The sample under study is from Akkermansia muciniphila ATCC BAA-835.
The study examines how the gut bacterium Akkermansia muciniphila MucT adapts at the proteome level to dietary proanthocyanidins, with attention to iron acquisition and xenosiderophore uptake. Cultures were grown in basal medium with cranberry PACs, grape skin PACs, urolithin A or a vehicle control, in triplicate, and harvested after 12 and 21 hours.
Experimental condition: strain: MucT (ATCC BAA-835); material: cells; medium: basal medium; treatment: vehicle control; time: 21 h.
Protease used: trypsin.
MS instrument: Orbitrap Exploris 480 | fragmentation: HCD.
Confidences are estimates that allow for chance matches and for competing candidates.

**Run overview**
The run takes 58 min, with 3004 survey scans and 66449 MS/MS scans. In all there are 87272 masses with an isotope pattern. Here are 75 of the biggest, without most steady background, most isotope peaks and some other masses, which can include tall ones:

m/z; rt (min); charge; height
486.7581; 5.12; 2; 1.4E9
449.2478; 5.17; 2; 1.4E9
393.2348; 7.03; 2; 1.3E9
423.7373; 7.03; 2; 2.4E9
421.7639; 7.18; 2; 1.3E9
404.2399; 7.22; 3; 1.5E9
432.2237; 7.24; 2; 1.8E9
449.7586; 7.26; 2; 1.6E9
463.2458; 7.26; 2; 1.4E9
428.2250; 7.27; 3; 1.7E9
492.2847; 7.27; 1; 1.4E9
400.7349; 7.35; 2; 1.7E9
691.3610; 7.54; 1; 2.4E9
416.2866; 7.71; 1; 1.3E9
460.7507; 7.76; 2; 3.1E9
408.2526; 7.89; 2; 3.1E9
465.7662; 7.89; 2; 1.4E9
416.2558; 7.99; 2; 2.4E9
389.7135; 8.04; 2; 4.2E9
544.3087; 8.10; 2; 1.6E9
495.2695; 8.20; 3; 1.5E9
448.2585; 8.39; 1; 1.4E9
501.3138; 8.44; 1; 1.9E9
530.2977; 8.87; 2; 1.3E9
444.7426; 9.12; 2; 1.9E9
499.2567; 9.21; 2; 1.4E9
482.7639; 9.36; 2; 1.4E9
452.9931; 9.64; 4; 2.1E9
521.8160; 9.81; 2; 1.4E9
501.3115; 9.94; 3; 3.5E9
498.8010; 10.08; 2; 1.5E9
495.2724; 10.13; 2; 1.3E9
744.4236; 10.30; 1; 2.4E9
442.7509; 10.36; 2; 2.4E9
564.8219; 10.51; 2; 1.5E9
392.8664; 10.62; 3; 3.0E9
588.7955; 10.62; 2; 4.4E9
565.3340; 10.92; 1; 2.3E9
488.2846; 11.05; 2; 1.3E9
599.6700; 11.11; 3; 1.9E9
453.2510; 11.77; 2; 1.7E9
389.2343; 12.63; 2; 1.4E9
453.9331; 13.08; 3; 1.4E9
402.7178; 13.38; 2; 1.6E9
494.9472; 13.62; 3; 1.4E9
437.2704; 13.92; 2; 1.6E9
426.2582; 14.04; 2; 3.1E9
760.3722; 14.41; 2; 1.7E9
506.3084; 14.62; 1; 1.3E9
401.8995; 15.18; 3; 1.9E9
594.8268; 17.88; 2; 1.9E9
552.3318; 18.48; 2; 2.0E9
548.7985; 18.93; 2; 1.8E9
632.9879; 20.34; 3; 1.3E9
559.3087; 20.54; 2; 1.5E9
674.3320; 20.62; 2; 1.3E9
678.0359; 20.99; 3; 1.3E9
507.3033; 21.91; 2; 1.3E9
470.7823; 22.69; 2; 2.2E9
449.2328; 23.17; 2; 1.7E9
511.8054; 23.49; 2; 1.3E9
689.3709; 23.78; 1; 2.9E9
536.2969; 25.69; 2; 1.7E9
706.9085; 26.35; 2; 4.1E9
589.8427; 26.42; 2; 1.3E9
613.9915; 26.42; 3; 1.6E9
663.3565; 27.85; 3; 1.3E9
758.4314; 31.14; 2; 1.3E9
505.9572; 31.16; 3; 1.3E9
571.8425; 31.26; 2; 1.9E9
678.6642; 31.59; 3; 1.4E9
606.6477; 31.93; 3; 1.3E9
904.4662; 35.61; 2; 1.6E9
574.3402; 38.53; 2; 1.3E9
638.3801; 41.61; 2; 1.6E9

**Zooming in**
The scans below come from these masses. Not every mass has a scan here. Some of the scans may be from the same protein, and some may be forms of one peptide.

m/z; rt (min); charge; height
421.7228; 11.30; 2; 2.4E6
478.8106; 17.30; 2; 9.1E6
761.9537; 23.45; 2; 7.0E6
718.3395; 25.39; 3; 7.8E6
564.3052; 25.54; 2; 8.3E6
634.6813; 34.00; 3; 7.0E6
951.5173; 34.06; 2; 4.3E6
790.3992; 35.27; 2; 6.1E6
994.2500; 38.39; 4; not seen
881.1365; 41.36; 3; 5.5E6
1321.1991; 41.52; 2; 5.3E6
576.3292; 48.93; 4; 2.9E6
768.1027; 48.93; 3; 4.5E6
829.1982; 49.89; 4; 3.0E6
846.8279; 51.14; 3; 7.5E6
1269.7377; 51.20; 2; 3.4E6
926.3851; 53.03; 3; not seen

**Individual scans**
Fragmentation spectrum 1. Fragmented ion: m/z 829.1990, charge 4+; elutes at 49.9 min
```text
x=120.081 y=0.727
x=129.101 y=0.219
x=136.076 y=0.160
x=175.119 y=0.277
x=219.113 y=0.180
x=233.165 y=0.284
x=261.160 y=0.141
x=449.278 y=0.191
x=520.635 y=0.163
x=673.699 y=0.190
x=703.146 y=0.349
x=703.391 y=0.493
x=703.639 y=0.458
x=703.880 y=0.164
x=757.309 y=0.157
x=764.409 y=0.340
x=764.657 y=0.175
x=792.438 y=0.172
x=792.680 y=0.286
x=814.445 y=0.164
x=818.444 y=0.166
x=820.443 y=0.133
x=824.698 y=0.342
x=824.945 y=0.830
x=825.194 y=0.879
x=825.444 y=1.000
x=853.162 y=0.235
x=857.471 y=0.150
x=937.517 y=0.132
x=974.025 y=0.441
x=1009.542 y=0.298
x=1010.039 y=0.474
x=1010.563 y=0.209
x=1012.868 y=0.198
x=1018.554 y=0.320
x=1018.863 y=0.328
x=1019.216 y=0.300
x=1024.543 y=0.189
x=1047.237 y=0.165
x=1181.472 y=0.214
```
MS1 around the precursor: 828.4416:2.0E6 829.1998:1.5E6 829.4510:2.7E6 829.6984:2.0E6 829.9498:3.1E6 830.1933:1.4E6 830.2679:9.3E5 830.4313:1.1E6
Peak assignments: 175.12 y1+ +R; 449.28 y11+++; 520.64 y13+++ +VD; 853.16 y22+++; 1018.55 y26+++; 261.16 b2+ +FL; 757.31 b6+; 1047.24 b27+++; 233.17 a2+; 824.70 prec-H2O++++; 824.95 prec-NH3++++; 120.08 imm. F; 825.19 prec-NH3++++ isotope; 825.44 prec-NH3++++ 2nd isotope
Putative peptide: FLEDHDVRSVLSQLDVDRVLGFVTEIRR (low, 60%)
Protein: CvpA family protein (Amuc_1898, B2UNJ6), if the peptide is right

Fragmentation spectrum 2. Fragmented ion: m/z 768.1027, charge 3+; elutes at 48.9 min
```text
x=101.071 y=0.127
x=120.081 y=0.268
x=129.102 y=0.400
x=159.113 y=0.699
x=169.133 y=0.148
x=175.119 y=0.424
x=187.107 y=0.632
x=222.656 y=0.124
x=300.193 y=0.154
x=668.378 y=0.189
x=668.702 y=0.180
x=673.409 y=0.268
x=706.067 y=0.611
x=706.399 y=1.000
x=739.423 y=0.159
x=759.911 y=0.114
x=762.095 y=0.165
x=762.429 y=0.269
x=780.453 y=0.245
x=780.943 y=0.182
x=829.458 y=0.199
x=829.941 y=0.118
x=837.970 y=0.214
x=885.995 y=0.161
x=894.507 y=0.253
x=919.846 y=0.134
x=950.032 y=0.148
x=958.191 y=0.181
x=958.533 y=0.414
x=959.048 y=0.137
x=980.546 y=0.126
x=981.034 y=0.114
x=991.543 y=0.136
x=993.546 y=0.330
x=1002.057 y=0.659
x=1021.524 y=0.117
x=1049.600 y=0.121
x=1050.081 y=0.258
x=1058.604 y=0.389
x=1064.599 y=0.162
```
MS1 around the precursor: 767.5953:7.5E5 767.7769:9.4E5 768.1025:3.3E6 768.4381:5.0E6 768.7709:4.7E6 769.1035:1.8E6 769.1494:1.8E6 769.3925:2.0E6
Peak assignments: 175.12 y1+ +R; 222.66 y3++ +IR; 673.41 y11++; 780.45 y13++ +VD; 837.97 y14++ +D; 894.51 y15++ +L; 958.53 y16++ +Q; 1002.06 y17++ +S; 668.38 y17+++; 1058.60 y18++ +L; 706.07 y18+++; 187.11 b2+ +SV; 300.19 b3+ +L; 1064.60 b19++; 829.46 y14-NH3++; 886.00 y15-NH3++; 950.03 y16-NH3++; 993.55 y17-NH3++; 1049.60 y18-H2O++; 1050.08 y18-NH3++; 159.11 a2+; 762.10 prec-H2O+++; 762.43 prec-NH3+++; 101.07 imm. Q; 120.08 imm. F; 706.40 y18+++ isotope
Putative peptide: SVLSQLDVDRVLGFVTEIRR (high, 90%)
Protein: CvpA family protein (Amuc_1898, B2UNJ6)

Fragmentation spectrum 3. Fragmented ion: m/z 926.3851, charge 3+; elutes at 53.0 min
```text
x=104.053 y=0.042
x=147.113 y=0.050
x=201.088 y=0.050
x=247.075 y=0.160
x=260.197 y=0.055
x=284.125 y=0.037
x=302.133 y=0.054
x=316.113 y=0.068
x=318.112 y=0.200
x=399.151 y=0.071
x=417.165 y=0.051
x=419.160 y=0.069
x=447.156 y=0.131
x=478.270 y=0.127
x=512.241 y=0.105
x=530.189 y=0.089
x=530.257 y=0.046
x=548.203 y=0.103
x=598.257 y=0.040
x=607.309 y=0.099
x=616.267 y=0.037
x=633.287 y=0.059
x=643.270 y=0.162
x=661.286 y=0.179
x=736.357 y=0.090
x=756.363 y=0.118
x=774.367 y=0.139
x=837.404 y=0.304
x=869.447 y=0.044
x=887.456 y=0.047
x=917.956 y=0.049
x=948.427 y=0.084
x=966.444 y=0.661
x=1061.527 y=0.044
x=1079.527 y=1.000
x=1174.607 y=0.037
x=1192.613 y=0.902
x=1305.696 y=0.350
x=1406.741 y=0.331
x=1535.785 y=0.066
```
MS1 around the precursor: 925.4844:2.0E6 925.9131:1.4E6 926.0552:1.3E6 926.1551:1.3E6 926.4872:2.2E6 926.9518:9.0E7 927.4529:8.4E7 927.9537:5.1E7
Peak assignments: none
Putative peptide: unassigned
Seems to contain ions of: MDAETLLLETEESMLK, 2+, precursor 926.95. Ions: 147.11 y1+; 247.08 b2+; 260.20 y2+; 318.11 b3+; 447.16 b4+; 478.27 y4+; 548.20 b5+; 607.31 y5+; 661.29 b6+; 736.36 y6+; 774.37 b7+; 837.40 y7+; 887.46 b8+; 966.44 y8+; 1079.53 y9+; 1192.61 y10+; 1305.70 y11+; 1406.74 y12+; 1535.79 y13+

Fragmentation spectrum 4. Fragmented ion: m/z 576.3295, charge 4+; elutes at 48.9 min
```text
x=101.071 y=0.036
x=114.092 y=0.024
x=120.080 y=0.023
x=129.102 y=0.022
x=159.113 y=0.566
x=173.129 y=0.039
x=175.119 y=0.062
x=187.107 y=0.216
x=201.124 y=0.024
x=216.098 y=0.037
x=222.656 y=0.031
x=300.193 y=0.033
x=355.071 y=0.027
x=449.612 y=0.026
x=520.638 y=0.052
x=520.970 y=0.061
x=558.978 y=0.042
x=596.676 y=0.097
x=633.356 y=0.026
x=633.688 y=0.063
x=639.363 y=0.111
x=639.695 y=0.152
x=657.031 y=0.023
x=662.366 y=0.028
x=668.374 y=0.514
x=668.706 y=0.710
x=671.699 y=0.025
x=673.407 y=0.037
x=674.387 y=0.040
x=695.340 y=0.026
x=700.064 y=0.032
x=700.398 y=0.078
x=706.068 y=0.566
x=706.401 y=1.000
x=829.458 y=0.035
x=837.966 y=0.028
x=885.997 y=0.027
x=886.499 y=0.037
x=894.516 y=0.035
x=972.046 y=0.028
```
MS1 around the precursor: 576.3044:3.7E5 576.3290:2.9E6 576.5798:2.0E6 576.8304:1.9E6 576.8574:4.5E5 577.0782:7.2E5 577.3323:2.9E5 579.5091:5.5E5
Same neutral mass as scan 2, at another charge and at about the same time. Shared peaks include scan 2's b3+, y1+, y3++, y11++, y14++, y15++, y17+++ and y18+++.
Peak assignments: 175.12 y1+ +R; 222.66 y3++ +IR; 674.39 y5+ +TE; 673.41 y11++; 520.64 y13+++ +VD; 837.97 y14++ +D; 558.98 y14+++; 894.52 y15++ +L; 596.68 y15+++; 639.36 y16+++ +Q; 668.37 y17+++ +S; 706.07 y18+++ +L; 187.11 b2+ +SV; 300.19 b3+ +L; 829.46 y14-NH3++; 886.00 y15-NH3++; 159.11 a2+; 173.13 LS-CO internal; 201.12 LS internal; 216.10 SQ internal; 101.07 imm. Q; 120.08 imm. F; 520.97 y13+++ isotope; 639.70 y16+++ isotope; 668.71 y17+++ isotope; 706.40 y18+++ isotope; 886.50 y15-NH3++ isotope
Putative peptide: SVLSQLDVDRVLGFVTEIRR (very high, 99%)
Protein: CvpA family protein (Amuc_1898, B2UNJ6)

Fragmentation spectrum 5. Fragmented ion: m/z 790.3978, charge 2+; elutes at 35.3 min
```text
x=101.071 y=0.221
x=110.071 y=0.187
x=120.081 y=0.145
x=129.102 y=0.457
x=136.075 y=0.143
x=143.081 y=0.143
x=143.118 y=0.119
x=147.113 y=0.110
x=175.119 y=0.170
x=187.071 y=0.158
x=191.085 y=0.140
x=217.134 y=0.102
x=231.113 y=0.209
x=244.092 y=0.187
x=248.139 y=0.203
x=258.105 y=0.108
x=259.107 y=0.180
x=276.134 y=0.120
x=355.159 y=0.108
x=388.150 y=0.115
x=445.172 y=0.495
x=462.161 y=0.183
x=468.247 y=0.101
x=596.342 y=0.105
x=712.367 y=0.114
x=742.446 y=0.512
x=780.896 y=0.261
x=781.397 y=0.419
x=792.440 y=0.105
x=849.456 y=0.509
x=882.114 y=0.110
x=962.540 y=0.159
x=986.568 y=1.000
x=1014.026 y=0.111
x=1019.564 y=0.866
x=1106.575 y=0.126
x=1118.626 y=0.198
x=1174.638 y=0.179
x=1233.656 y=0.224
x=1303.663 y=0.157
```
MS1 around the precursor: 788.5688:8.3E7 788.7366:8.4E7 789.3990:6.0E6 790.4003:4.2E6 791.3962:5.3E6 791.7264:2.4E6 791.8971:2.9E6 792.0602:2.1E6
Peak assignments: 175.12 y1+ +R; 792.44 y6+; 849.46 y7+ +G; 962.54 y8+ +L; 1019.56 y9+ +G; 1118.63 y10+ +V; 1233.66 y11+ +D; 462.16 b4+; 191.09 a2+; 781.40 prec-H2O++; 101.07 imm. Q; 136.08 imm. Y
Putative peptide: SMQDVGLGYLNLNR (very high, 99%)
Protein: UvrABC system protein A (Amuc_1452, B2UL01)

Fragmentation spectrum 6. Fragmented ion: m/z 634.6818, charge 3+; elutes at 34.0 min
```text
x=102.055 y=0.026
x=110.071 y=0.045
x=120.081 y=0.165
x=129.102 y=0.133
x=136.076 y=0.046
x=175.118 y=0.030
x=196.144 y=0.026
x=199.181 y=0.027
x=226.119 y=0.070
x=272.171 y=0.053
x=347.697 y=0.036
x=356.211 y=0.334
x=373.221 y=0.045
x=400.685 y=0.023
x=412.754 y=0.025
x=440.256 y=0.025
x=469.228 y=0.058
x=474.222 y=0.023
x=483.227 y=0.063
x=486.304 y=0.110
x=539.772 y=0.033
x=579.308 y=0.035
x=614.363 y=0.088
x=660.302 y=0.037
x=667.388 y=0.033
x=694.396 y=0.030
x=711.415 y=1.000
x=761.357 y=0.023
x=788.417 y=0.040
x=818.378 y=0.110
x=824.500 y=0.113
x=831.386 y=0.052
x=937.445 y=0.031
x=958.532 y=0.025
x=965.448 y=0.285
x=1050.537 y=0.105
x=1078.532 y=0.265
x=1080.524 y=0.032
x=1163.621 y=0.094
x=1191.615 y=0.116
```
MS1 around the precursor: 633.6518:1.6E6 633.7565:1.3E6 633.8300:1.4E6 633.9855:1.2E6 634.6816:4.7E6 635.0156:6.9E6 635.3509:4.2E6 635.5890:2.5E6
Peak assignments: 175.12 y1+ +R; 272.17 y2+ +P; 373.22 y3+ +T; 486.30 y4+ +L; 614.36 y5+ +Q; 711.42 y6+ +P; 356.21 y6++; 824.50 y7+ +L; 412.75 y7++; 761.36 b6+; 818.38 b7+ +G; 965.45 b8+ +F; 483.23 b8++; 1078.53 b9+ +L; 539.77 b9++; 1191.62 b10+ +L; 347.70 y6-NH3++; 400.69 b7-H2O++; 474.22 b8-H2O++; 1050.54 a9+; 1163.62 a10+; 226.12 PQ internal; 102.06 imm. E; 120.08 imm. F; 136.08 imm. Y
Putative peptide: YRNPETGFLLPQLTPR (very high, 99%)
Protein: UvrABC system protein A (Amuc_1452, B2UL01)

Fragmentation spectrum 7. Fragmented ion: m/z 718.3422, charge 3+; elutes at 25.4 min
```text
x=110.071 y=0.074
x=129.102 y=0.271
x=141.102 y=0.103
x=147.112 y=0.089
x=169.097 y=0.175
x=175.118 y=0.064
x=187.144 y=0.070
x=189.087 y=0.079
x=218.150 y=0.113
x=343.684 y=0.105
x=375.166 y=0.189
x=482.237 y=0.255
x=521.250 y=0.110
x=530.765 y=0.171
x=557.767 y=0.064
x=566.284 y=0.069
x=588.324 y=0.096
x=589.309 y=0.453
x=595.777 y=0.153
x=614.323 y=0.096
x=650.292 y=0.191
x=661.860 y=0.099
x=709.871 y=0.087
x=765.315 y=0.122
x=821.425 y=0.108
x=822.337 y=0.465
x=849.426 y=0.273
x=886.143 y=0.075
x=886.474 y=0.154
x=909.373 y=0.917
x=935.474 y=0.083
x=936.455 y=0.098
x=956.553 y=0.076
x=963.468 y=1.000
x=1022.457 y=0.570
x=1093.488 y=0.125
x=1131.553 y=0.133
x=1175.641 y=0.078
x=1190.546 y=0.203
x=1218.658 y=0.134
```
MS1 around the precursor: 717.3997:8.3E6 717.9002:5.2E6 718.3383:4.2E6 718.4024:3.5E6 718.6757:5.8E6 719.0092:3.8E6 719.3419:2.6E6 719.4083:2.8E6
Peak assignments: 175.12 y1+ +R; 521.25 y5+; 650.29 y6+ +E; 765.32 y7+ +D; 822.34 y8+ +G; 909.37 y9+ +S; 1022.46 y10+ +L; 1093.49 y11+ +A; 1190.55 y12+ +P; 595.78 y12++; 589.31 b5+; 343.68 b6++ +P; 849.43 b7+ +Y; 963.47 b8+ +N; 482.24 b8++; 530.77 b9++ +P; 1131.55 b10+ +A; 566.28 b10++; 557.77 b10-NH3++; 821.43 a7+; 935.47 a8+; 141.10 AP-CO internal; 169.10 AP internal; 375.17 PYN internal
Putative peptide: FRDVAPYNPALSGDETMGGR (very high, 99%)
Protein: Outer membrane protein assembly factor BamA (Amuc_1053, B2UQZ4)

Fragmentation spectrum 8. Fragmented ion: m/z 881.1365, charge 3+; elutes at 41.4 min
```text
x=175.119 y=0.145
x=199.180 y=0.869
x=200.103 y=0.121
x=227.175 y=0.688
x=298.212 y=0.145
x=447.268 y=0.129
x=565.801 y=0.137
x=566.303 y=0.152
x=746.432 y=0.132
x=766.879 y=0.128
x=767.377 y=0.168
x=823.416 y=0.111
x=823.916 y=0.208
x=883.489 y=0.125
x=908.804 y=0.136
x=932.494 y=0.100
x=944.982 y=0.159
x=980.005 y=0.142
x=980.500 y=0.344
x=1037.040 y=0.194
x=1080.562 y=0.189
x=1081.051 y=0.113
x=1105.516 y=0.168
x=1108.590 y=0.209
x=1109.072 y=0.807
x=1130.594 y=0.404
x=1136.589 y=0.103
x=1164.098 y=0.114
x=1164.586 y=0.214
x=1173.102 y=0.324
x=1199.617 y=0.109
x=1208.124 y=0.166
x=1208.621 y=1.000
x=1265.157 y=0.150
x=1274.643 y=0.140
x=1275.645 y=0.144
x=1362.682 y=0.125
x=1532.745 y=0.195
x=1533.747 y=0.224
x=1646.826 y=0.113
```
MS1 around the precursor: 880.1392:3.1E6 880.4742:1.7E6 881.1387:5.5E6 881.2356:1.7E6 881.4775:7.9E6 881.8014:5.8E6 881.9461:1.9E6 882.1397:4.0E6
Peak assignments: 175.12 y1+ +R; 447.27 y4+ +SGK; 746.43 y6+ +WL; 932.49 y8+ +GE; 1130.59 y10+ +PT; 565.80 y10++; 1274.64 y12+ +GS; 1532.75 y15+ +GNS; 766.88 y15++; 823.42 y16++ +L; 980.01 y19++ +AEI; 1208.12 y24++; 227.18 b2+ +IL; 298.21 b3+ +A; 883.49 b9+; 1199.62 y11-H2O+; 199.18 a2+; 200.10 AQ internal; 566.30 y10++ isotope; 767.38 y15++ isotope; 823.92 y16++ isotope; 1275.65 y12+ isotope; 1533.75 y15+ isotope
Putative peptide: ILAQGSLAEILGNSGSPTGEWLSGKR (very high, 99%)
Protein: UvrABC system protein A (Amuc_1452, B2UL01)

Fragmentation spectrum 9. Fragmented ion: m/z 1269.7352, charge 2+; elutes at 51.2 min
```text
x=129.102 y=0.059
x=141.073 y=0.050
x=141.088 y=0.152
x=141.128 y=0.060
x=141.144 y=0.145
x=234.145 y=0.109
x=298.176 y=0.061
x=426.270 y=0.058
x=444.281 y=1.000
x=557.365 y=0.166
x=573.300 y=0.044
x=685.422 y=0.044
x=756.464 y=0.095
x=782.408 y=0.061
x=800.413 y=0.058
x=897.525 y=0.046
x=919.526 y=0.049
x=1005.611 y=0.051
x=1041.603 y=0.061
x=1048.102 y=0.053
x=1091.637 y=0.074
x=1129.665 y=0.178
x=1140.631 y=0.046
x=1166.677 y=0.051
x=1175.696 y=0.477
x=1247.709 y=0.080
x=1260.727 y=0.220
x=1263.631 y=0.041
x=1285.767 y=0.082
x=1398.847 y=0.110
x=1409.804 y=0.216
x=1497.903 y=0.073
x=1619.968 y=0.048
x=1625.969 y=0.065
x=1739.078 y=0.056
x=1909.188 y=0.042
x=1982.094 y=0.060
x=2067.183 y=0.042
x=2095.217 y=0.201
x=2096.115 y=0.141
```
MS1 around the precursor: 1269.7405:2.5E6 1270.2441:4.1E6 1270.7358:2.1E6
Peak assignments: 234.15 y2+ +SK; 444.28 y4+ +PL; 557.37 y5+ +L; 685.42 y6+ +Q; 756.46 y7+ +A; 919.53 y8+ +Y; 1129.67 y10+ +PL; 1285.77 y11+ +R; 1398.85 y12+ +L; 1497.90 y13+ +V; 1625.97 y14+ +Q; 1739.08 y15+ +L; 1909.19 y17+ +GL; 1005.61 y18++ +T; 1091.64 y20++ +TA; 1175.70 y22++ +PA; 800.41 b9+; 1140.63 b12+ +LQV; 1409.80 b14+ +LR; 1619.97 b16+ +PL; 1982.09 b19+ +YAQ; 2095.22 b20+ +L; 1048.10 b20++; 129.10 y1-H2O+; 426.27 y4-H2O+; 1166.68 y22-H2O++; 782.41 b9-H2O+; 1260.73 prec-H2O++; 298.18 PLS internal; 573.30 PLYAQ internal
Putative peptide: STPATATGLLQVLRPLYAQLPLSK (very high, 99%)
Protein: UvrABC system protein A (Amuc_1452, B2UL01)

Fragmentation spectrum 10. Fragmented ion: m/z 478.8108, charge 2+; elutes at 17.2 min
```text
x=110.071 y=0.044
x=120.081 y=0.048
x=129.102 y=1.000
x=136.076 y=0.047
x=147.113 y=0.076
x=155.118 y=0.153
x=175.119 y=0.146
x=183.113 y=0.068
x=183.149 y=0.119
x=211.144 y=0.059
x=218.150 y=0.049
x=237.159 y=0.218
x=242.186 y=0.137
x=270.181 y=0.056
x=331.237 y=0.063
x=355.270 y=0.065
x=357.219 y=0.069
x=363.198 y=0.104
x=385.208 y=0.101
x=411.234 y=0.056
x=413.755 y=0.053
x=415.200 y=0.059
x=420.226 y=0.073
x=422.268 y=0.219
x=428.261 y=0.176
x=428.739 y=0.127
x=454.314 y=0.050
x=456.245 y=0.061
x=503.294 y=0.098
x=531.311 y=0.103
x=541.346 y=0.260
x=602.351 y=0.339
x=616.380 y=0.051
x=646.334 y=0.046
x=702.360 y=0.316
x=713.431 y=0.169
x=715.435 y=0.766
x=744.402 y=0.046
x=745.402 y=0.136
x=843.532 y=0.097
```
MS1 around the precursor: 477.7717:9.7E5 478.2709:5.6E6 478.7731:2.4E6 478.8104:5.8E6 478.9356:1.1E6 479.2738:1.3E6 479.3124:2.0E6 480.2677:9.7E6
Peak assignments: 147.11 y1+ +K; 218.15 y2+ +A; 331.24 y3+ +L; 531.31 y5+ +AE; 602.35 y6+ +A; 715.44 y7+ +I; 843.53 y8+ +K; 422.27 y8++; 242.19 b2+ +IK; 355.27 b3+ +I; 129.10 y1-H2O+; 413.76 y8-NH3++; 385.21 IAAE internal
Putative peptide: IKIAAELAK (very high, 99%)
Protein: UvrABC system protein A (Amuc_1452, B2UL01)

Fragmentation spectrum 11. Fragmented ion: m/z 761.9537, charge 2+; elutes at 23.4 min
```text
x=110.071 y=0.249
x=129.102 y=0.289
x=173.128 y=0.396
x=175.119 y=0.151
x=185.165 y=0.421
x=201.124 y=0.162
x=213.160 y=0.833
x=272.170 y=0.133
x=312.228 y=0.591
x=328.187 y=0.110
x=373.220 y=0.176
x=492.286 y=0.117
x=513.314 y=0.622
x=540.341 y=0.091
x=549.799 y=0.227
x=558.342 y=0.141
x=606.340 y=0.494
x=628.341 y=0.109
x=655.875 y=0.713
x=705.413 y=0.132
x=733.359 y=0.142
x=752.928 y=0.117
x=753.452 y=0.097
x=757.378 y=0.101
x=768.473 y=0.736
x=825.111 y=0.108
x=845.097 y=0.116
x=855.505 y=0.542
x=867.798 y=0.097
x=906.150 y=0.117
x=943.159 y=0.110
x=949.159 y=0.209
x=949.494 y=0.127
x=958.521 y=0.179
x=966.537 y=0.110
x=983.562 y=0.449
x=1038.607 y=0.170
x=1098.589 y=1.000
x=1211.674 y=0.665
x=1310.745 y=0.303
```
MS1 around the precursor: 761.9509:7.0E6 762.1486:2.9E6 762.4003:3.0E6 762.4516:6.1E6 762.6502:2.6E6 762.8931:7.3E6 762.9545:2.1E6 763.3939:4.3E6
Peak assignments: 175.12 y1+ +R; 272.17 y2+ +P; 373.22 y3+ +T; 768.47 y7+; 855.51 y8+ +S; 983.56 y9+ +Q; 492.29 y9++; 1098.59 y10+ +D; 549.80 y10++; 1211.67 y11+ +I; 606.34 y11++; 1310.75 y12+ +V; 655.88 y12++; 705.41 y13++ +V; 213.16 b2+ +LV; 312.23 b3+ +V; 540.34 b5+ +ID; 966.54 y9-NH3+; 185.17 a2+; 328.19 VID internal
Putative peptide: LVVIDQSPIGKTPR (very high, 99%)
Protein: UvrABC system protein A (Amuc_1452, B2UL01)

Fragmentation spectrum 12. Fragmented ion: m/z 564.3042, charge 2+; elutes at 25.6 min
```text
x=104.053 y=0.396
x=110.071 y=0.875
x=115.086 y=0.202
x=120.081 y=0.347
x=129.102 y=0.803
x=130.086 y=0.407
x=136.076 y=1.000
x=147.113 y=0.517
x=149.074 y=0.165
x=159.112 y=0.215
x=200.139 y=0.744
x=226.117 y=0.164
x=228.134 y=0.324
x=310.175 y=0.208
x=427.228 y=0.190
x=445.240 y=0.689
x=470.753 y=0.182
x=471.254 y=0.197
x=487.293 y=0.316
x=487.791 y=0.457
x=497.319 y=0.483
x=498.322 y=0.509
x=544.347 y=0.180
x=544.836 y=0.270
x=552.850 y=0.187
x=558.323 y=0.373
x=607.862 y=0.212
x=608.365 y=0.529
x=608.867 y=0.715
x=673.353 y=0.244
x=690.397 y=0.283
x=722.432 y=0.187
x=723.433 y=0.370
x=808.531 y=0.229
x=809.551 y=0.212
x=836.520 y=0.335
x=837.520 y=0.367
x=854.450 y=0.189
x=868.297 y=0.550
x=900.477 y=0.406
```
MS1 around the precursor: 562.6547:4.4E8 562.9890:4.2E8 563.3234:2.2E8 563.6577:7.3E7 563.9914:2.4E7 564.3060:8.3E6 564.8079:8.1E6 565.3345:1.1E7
Peak assignments: 147.11 y1+ +K; 445.24 y4+ +PSN; 558.32 y5+ +L; 673.35 y6+ +D; 900.48 y8+ +NL; 228.13 b2+ +NL; 129.10 y1-H2O+; 130.09 y1-NH3+; 427.23 y4-H2O+; 200.14 a2+
Putative peptide: NLNLDLPSNK (high, 90%)
Protein: UvrABC system protein A (Amuc_1452, B2UL01)

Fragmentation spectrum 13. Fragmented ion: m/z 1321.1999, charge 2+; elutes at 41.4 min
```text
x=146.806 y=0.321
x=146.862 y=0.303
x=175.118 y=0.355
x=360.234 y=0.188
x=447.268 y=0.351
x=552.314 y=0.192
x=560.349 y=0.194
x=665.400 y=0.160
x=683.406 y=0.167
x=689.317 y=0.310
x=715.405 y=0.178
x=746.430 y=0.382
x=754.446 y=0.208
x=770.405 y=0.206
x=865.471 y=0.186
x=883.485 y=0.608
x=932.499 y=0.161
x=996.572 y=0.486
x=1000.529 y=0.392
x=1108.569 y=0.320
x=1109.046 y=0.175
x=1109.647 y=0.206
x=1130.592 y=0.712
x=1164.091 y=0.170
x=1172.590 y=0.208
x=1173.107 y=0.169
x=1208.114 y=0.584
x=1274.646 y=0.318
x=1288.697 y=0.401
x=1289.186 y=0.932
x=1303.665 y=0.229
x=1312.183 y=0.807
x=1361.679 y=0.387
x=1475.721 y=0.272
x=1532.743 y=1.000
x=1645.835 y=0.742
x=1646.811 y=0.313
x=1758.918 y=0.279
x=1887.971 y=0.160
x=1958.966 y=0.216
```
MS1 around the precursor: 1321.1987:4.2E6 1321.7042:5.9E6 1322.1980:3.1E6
The same neutral mass as scan 8, in a different charge state and at about the same time. Recurring here: that scan's y1+, y4+, y6+, y8+, y10+, y12+, y15+ and y24++.
Peak assignments: 175.12 y1+ +R; 360.23 y3+ +GK; 447.27 y4+ +S; 560.35 y5+ +L; 746.43 y6+ +W; 932.50 y8+ +GE; 1130.59 y10+ +PT; 1274.65 y12+ +GS; 1361.68 y13+ +S; 1475.72 y14+ +N; 1532.74 y15+ +G; 1645.84 y16+ +L; 1758.92 y17+ +I; 1887.97 y18+ +E; 1108.57 y22++; 1172.59 y23++ +Q; 1208.11 y24++ +A; 683.41 b7+; 754.45 b8+ +A; 883.49 b9+ +E; 996.57 b10+ +I; 1109.65 b11+ +L; 1164.09 y23-NH3++; 552.31 b6-H2O+; 665.40 b7-H2O+; 865.47 b9-H2O+; 1312.18 prec-H2O++
Putative peptide: ILAQGSLAEILGNSGSPTGEWLSGKR (very high, 99%)
Protein: UvrABC system protein A (Amuc_1452, B2UL01)

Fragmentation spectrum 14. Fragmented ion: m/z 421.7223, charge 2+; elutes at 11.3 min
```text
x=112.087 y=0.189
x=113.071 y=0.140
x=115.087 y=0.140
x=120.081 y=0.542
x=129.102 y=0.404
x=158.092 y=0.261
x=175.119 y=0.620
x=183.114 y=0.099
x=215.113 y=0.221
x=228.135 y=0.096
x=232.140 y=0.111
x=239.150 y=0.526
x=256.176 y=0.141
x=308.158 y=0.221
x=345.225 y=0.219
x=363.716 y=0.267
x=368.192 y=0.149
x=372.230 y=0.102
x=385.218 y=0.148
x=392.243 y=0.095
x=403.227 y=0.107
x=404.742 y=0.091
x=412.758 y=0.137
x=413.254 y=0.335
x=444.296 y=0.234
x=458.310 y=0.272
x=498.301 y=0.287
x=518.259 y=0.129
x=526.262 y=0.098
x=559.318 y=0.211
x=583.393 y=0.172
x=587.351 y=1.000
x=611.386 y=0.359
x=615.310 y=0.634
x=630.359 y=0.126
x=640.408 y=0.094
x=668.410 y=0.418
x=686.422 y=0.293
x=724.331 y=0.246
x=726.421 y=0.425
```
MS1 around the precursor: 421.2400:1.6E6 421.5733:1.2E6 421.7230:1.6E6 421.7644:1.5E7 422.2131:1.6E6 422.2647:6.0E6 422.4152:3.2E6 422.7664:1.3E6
Peak assignments: 175.12 y1+ +R; 403.23 y3+ +EV; 518.26 y4+ +D; 615.31 y5+ +P; 308.16 y5++; 228.14 b2+ +IN; 158.09 y1-NH3+; 385.22 y3-H2O+; 112.09 imm. R-NH3
Putative peptide: INPDEVR (very high, 99%)
Protein: UvrABC system protein A (Amuc_1452, B2UL01)
Likely interfering peptide: VREILGR, 2+, precursor 421.76. Ions: 232.14 y2+; 256.18 b2+; 345.23 y3+; 458.31 y4+; 498.30 b4+; 587.35 y5+; 611.39 b5+; 668.41 b6+

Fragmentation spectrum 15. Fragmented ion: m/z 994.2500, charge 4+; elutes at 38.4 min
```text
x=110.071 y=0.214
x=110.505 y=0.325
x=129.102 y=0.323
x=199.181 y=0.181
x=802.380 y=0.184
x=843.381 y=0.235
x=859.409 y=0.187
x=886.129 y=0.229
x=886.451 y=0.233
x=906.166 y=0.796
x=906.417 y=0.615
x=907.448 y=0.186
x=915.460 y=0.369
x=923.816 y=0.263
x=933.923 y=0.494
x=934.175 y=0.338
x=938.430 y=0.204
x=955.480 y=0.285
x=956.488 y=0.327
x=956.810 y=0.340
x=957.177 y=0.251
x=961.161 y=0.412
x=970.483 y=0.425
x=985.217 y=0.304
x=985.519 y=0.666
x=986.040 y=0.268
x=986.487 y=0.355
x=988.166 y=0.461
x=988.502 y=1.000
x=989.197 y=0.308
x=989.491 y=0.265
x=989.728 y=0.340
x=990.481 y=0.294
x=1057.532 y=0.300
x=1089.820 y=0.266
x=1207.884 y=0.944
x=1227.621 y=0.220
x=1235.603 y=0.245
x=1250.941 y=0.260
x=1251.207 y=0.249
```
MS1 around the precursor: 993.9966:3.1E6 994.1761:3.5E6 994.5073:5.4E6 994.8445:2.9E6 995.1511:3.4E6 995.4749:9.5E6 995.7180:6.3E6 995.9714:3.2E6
Peak assignments: none
Putative peptide: no peptide assigned

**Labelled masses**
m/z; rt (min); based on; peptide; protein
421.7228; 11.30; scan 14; INPDEVR; UvrABC system protein A (B2UL01)
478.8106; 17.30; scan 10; IKIAAELAK; UvrABC system protein A (B2UL01)
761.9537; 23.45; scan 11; LVVIDQSPIGKTPR; UvrABC system protein A (B2UL01)
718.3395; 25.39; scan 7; FRDVAPYNPALSGDETMGGR; Outer membrane protein assembly factor BamA (B2UQZ4)
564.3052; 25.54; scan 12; NLNLDLPSNK; UvrABC system protein A (B2UL01)
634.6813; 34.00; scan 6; YRNPETGFLLPQLTPR; UvrABC system protein A (B2UL01)
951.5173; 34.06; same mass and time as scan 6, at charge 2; YRNPETGFLLPQLTPR; UvrABC system protein A (B2UL01)
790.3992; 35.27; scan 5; SMQDVGLGYLNLNR; UvrABC system protein A (B2UL01)
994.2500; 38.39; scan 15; not assigned; -
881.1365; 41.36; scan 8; ILAQGSLAEILGNSGSPTGEWLSGKR; UvrABC system protein A (B2UL01)
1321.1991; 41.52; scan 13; ILAQGSLAEILGNSGSPTGEWLSGKR; UvrABC system protein A (B2UL01)
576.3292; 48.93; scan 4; SVLSQLDVDRVLGFVTEIRR; CvpA family protein (B2UNJ6)
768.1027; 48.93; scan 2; SVLSQLDVDRVLGFVTEIRR; CvpA family protein (B2UNJ6)
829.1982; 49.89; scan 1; FLEDHDVRSVLSQLDVDRVLGFVTEIRR (uncertain); CvpA family protein (B2UNJ6), if the peptide is right
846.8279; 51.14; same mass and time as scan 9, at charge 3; STPATATGLLQVLRPLYAQLPLSK; UvrABC system protein A (B2UL01)
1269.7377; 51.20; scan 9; STPATATGLLQVLRPLYAQLPLSK; UvrABC system protein A (B2UL01)
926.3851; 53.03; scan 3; not assigned; -

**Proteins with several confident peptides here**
- Scans 5, 6, 8, 9, 10, 11, 12, 13 and 14: 8 peptides of UvrABC system protein A (Amuc_1452, B2UL01). These scans cover residues 17-26, 228-234, 253-268, 464-489, 572-609, 699-712 and 725-733 of its 833 residues.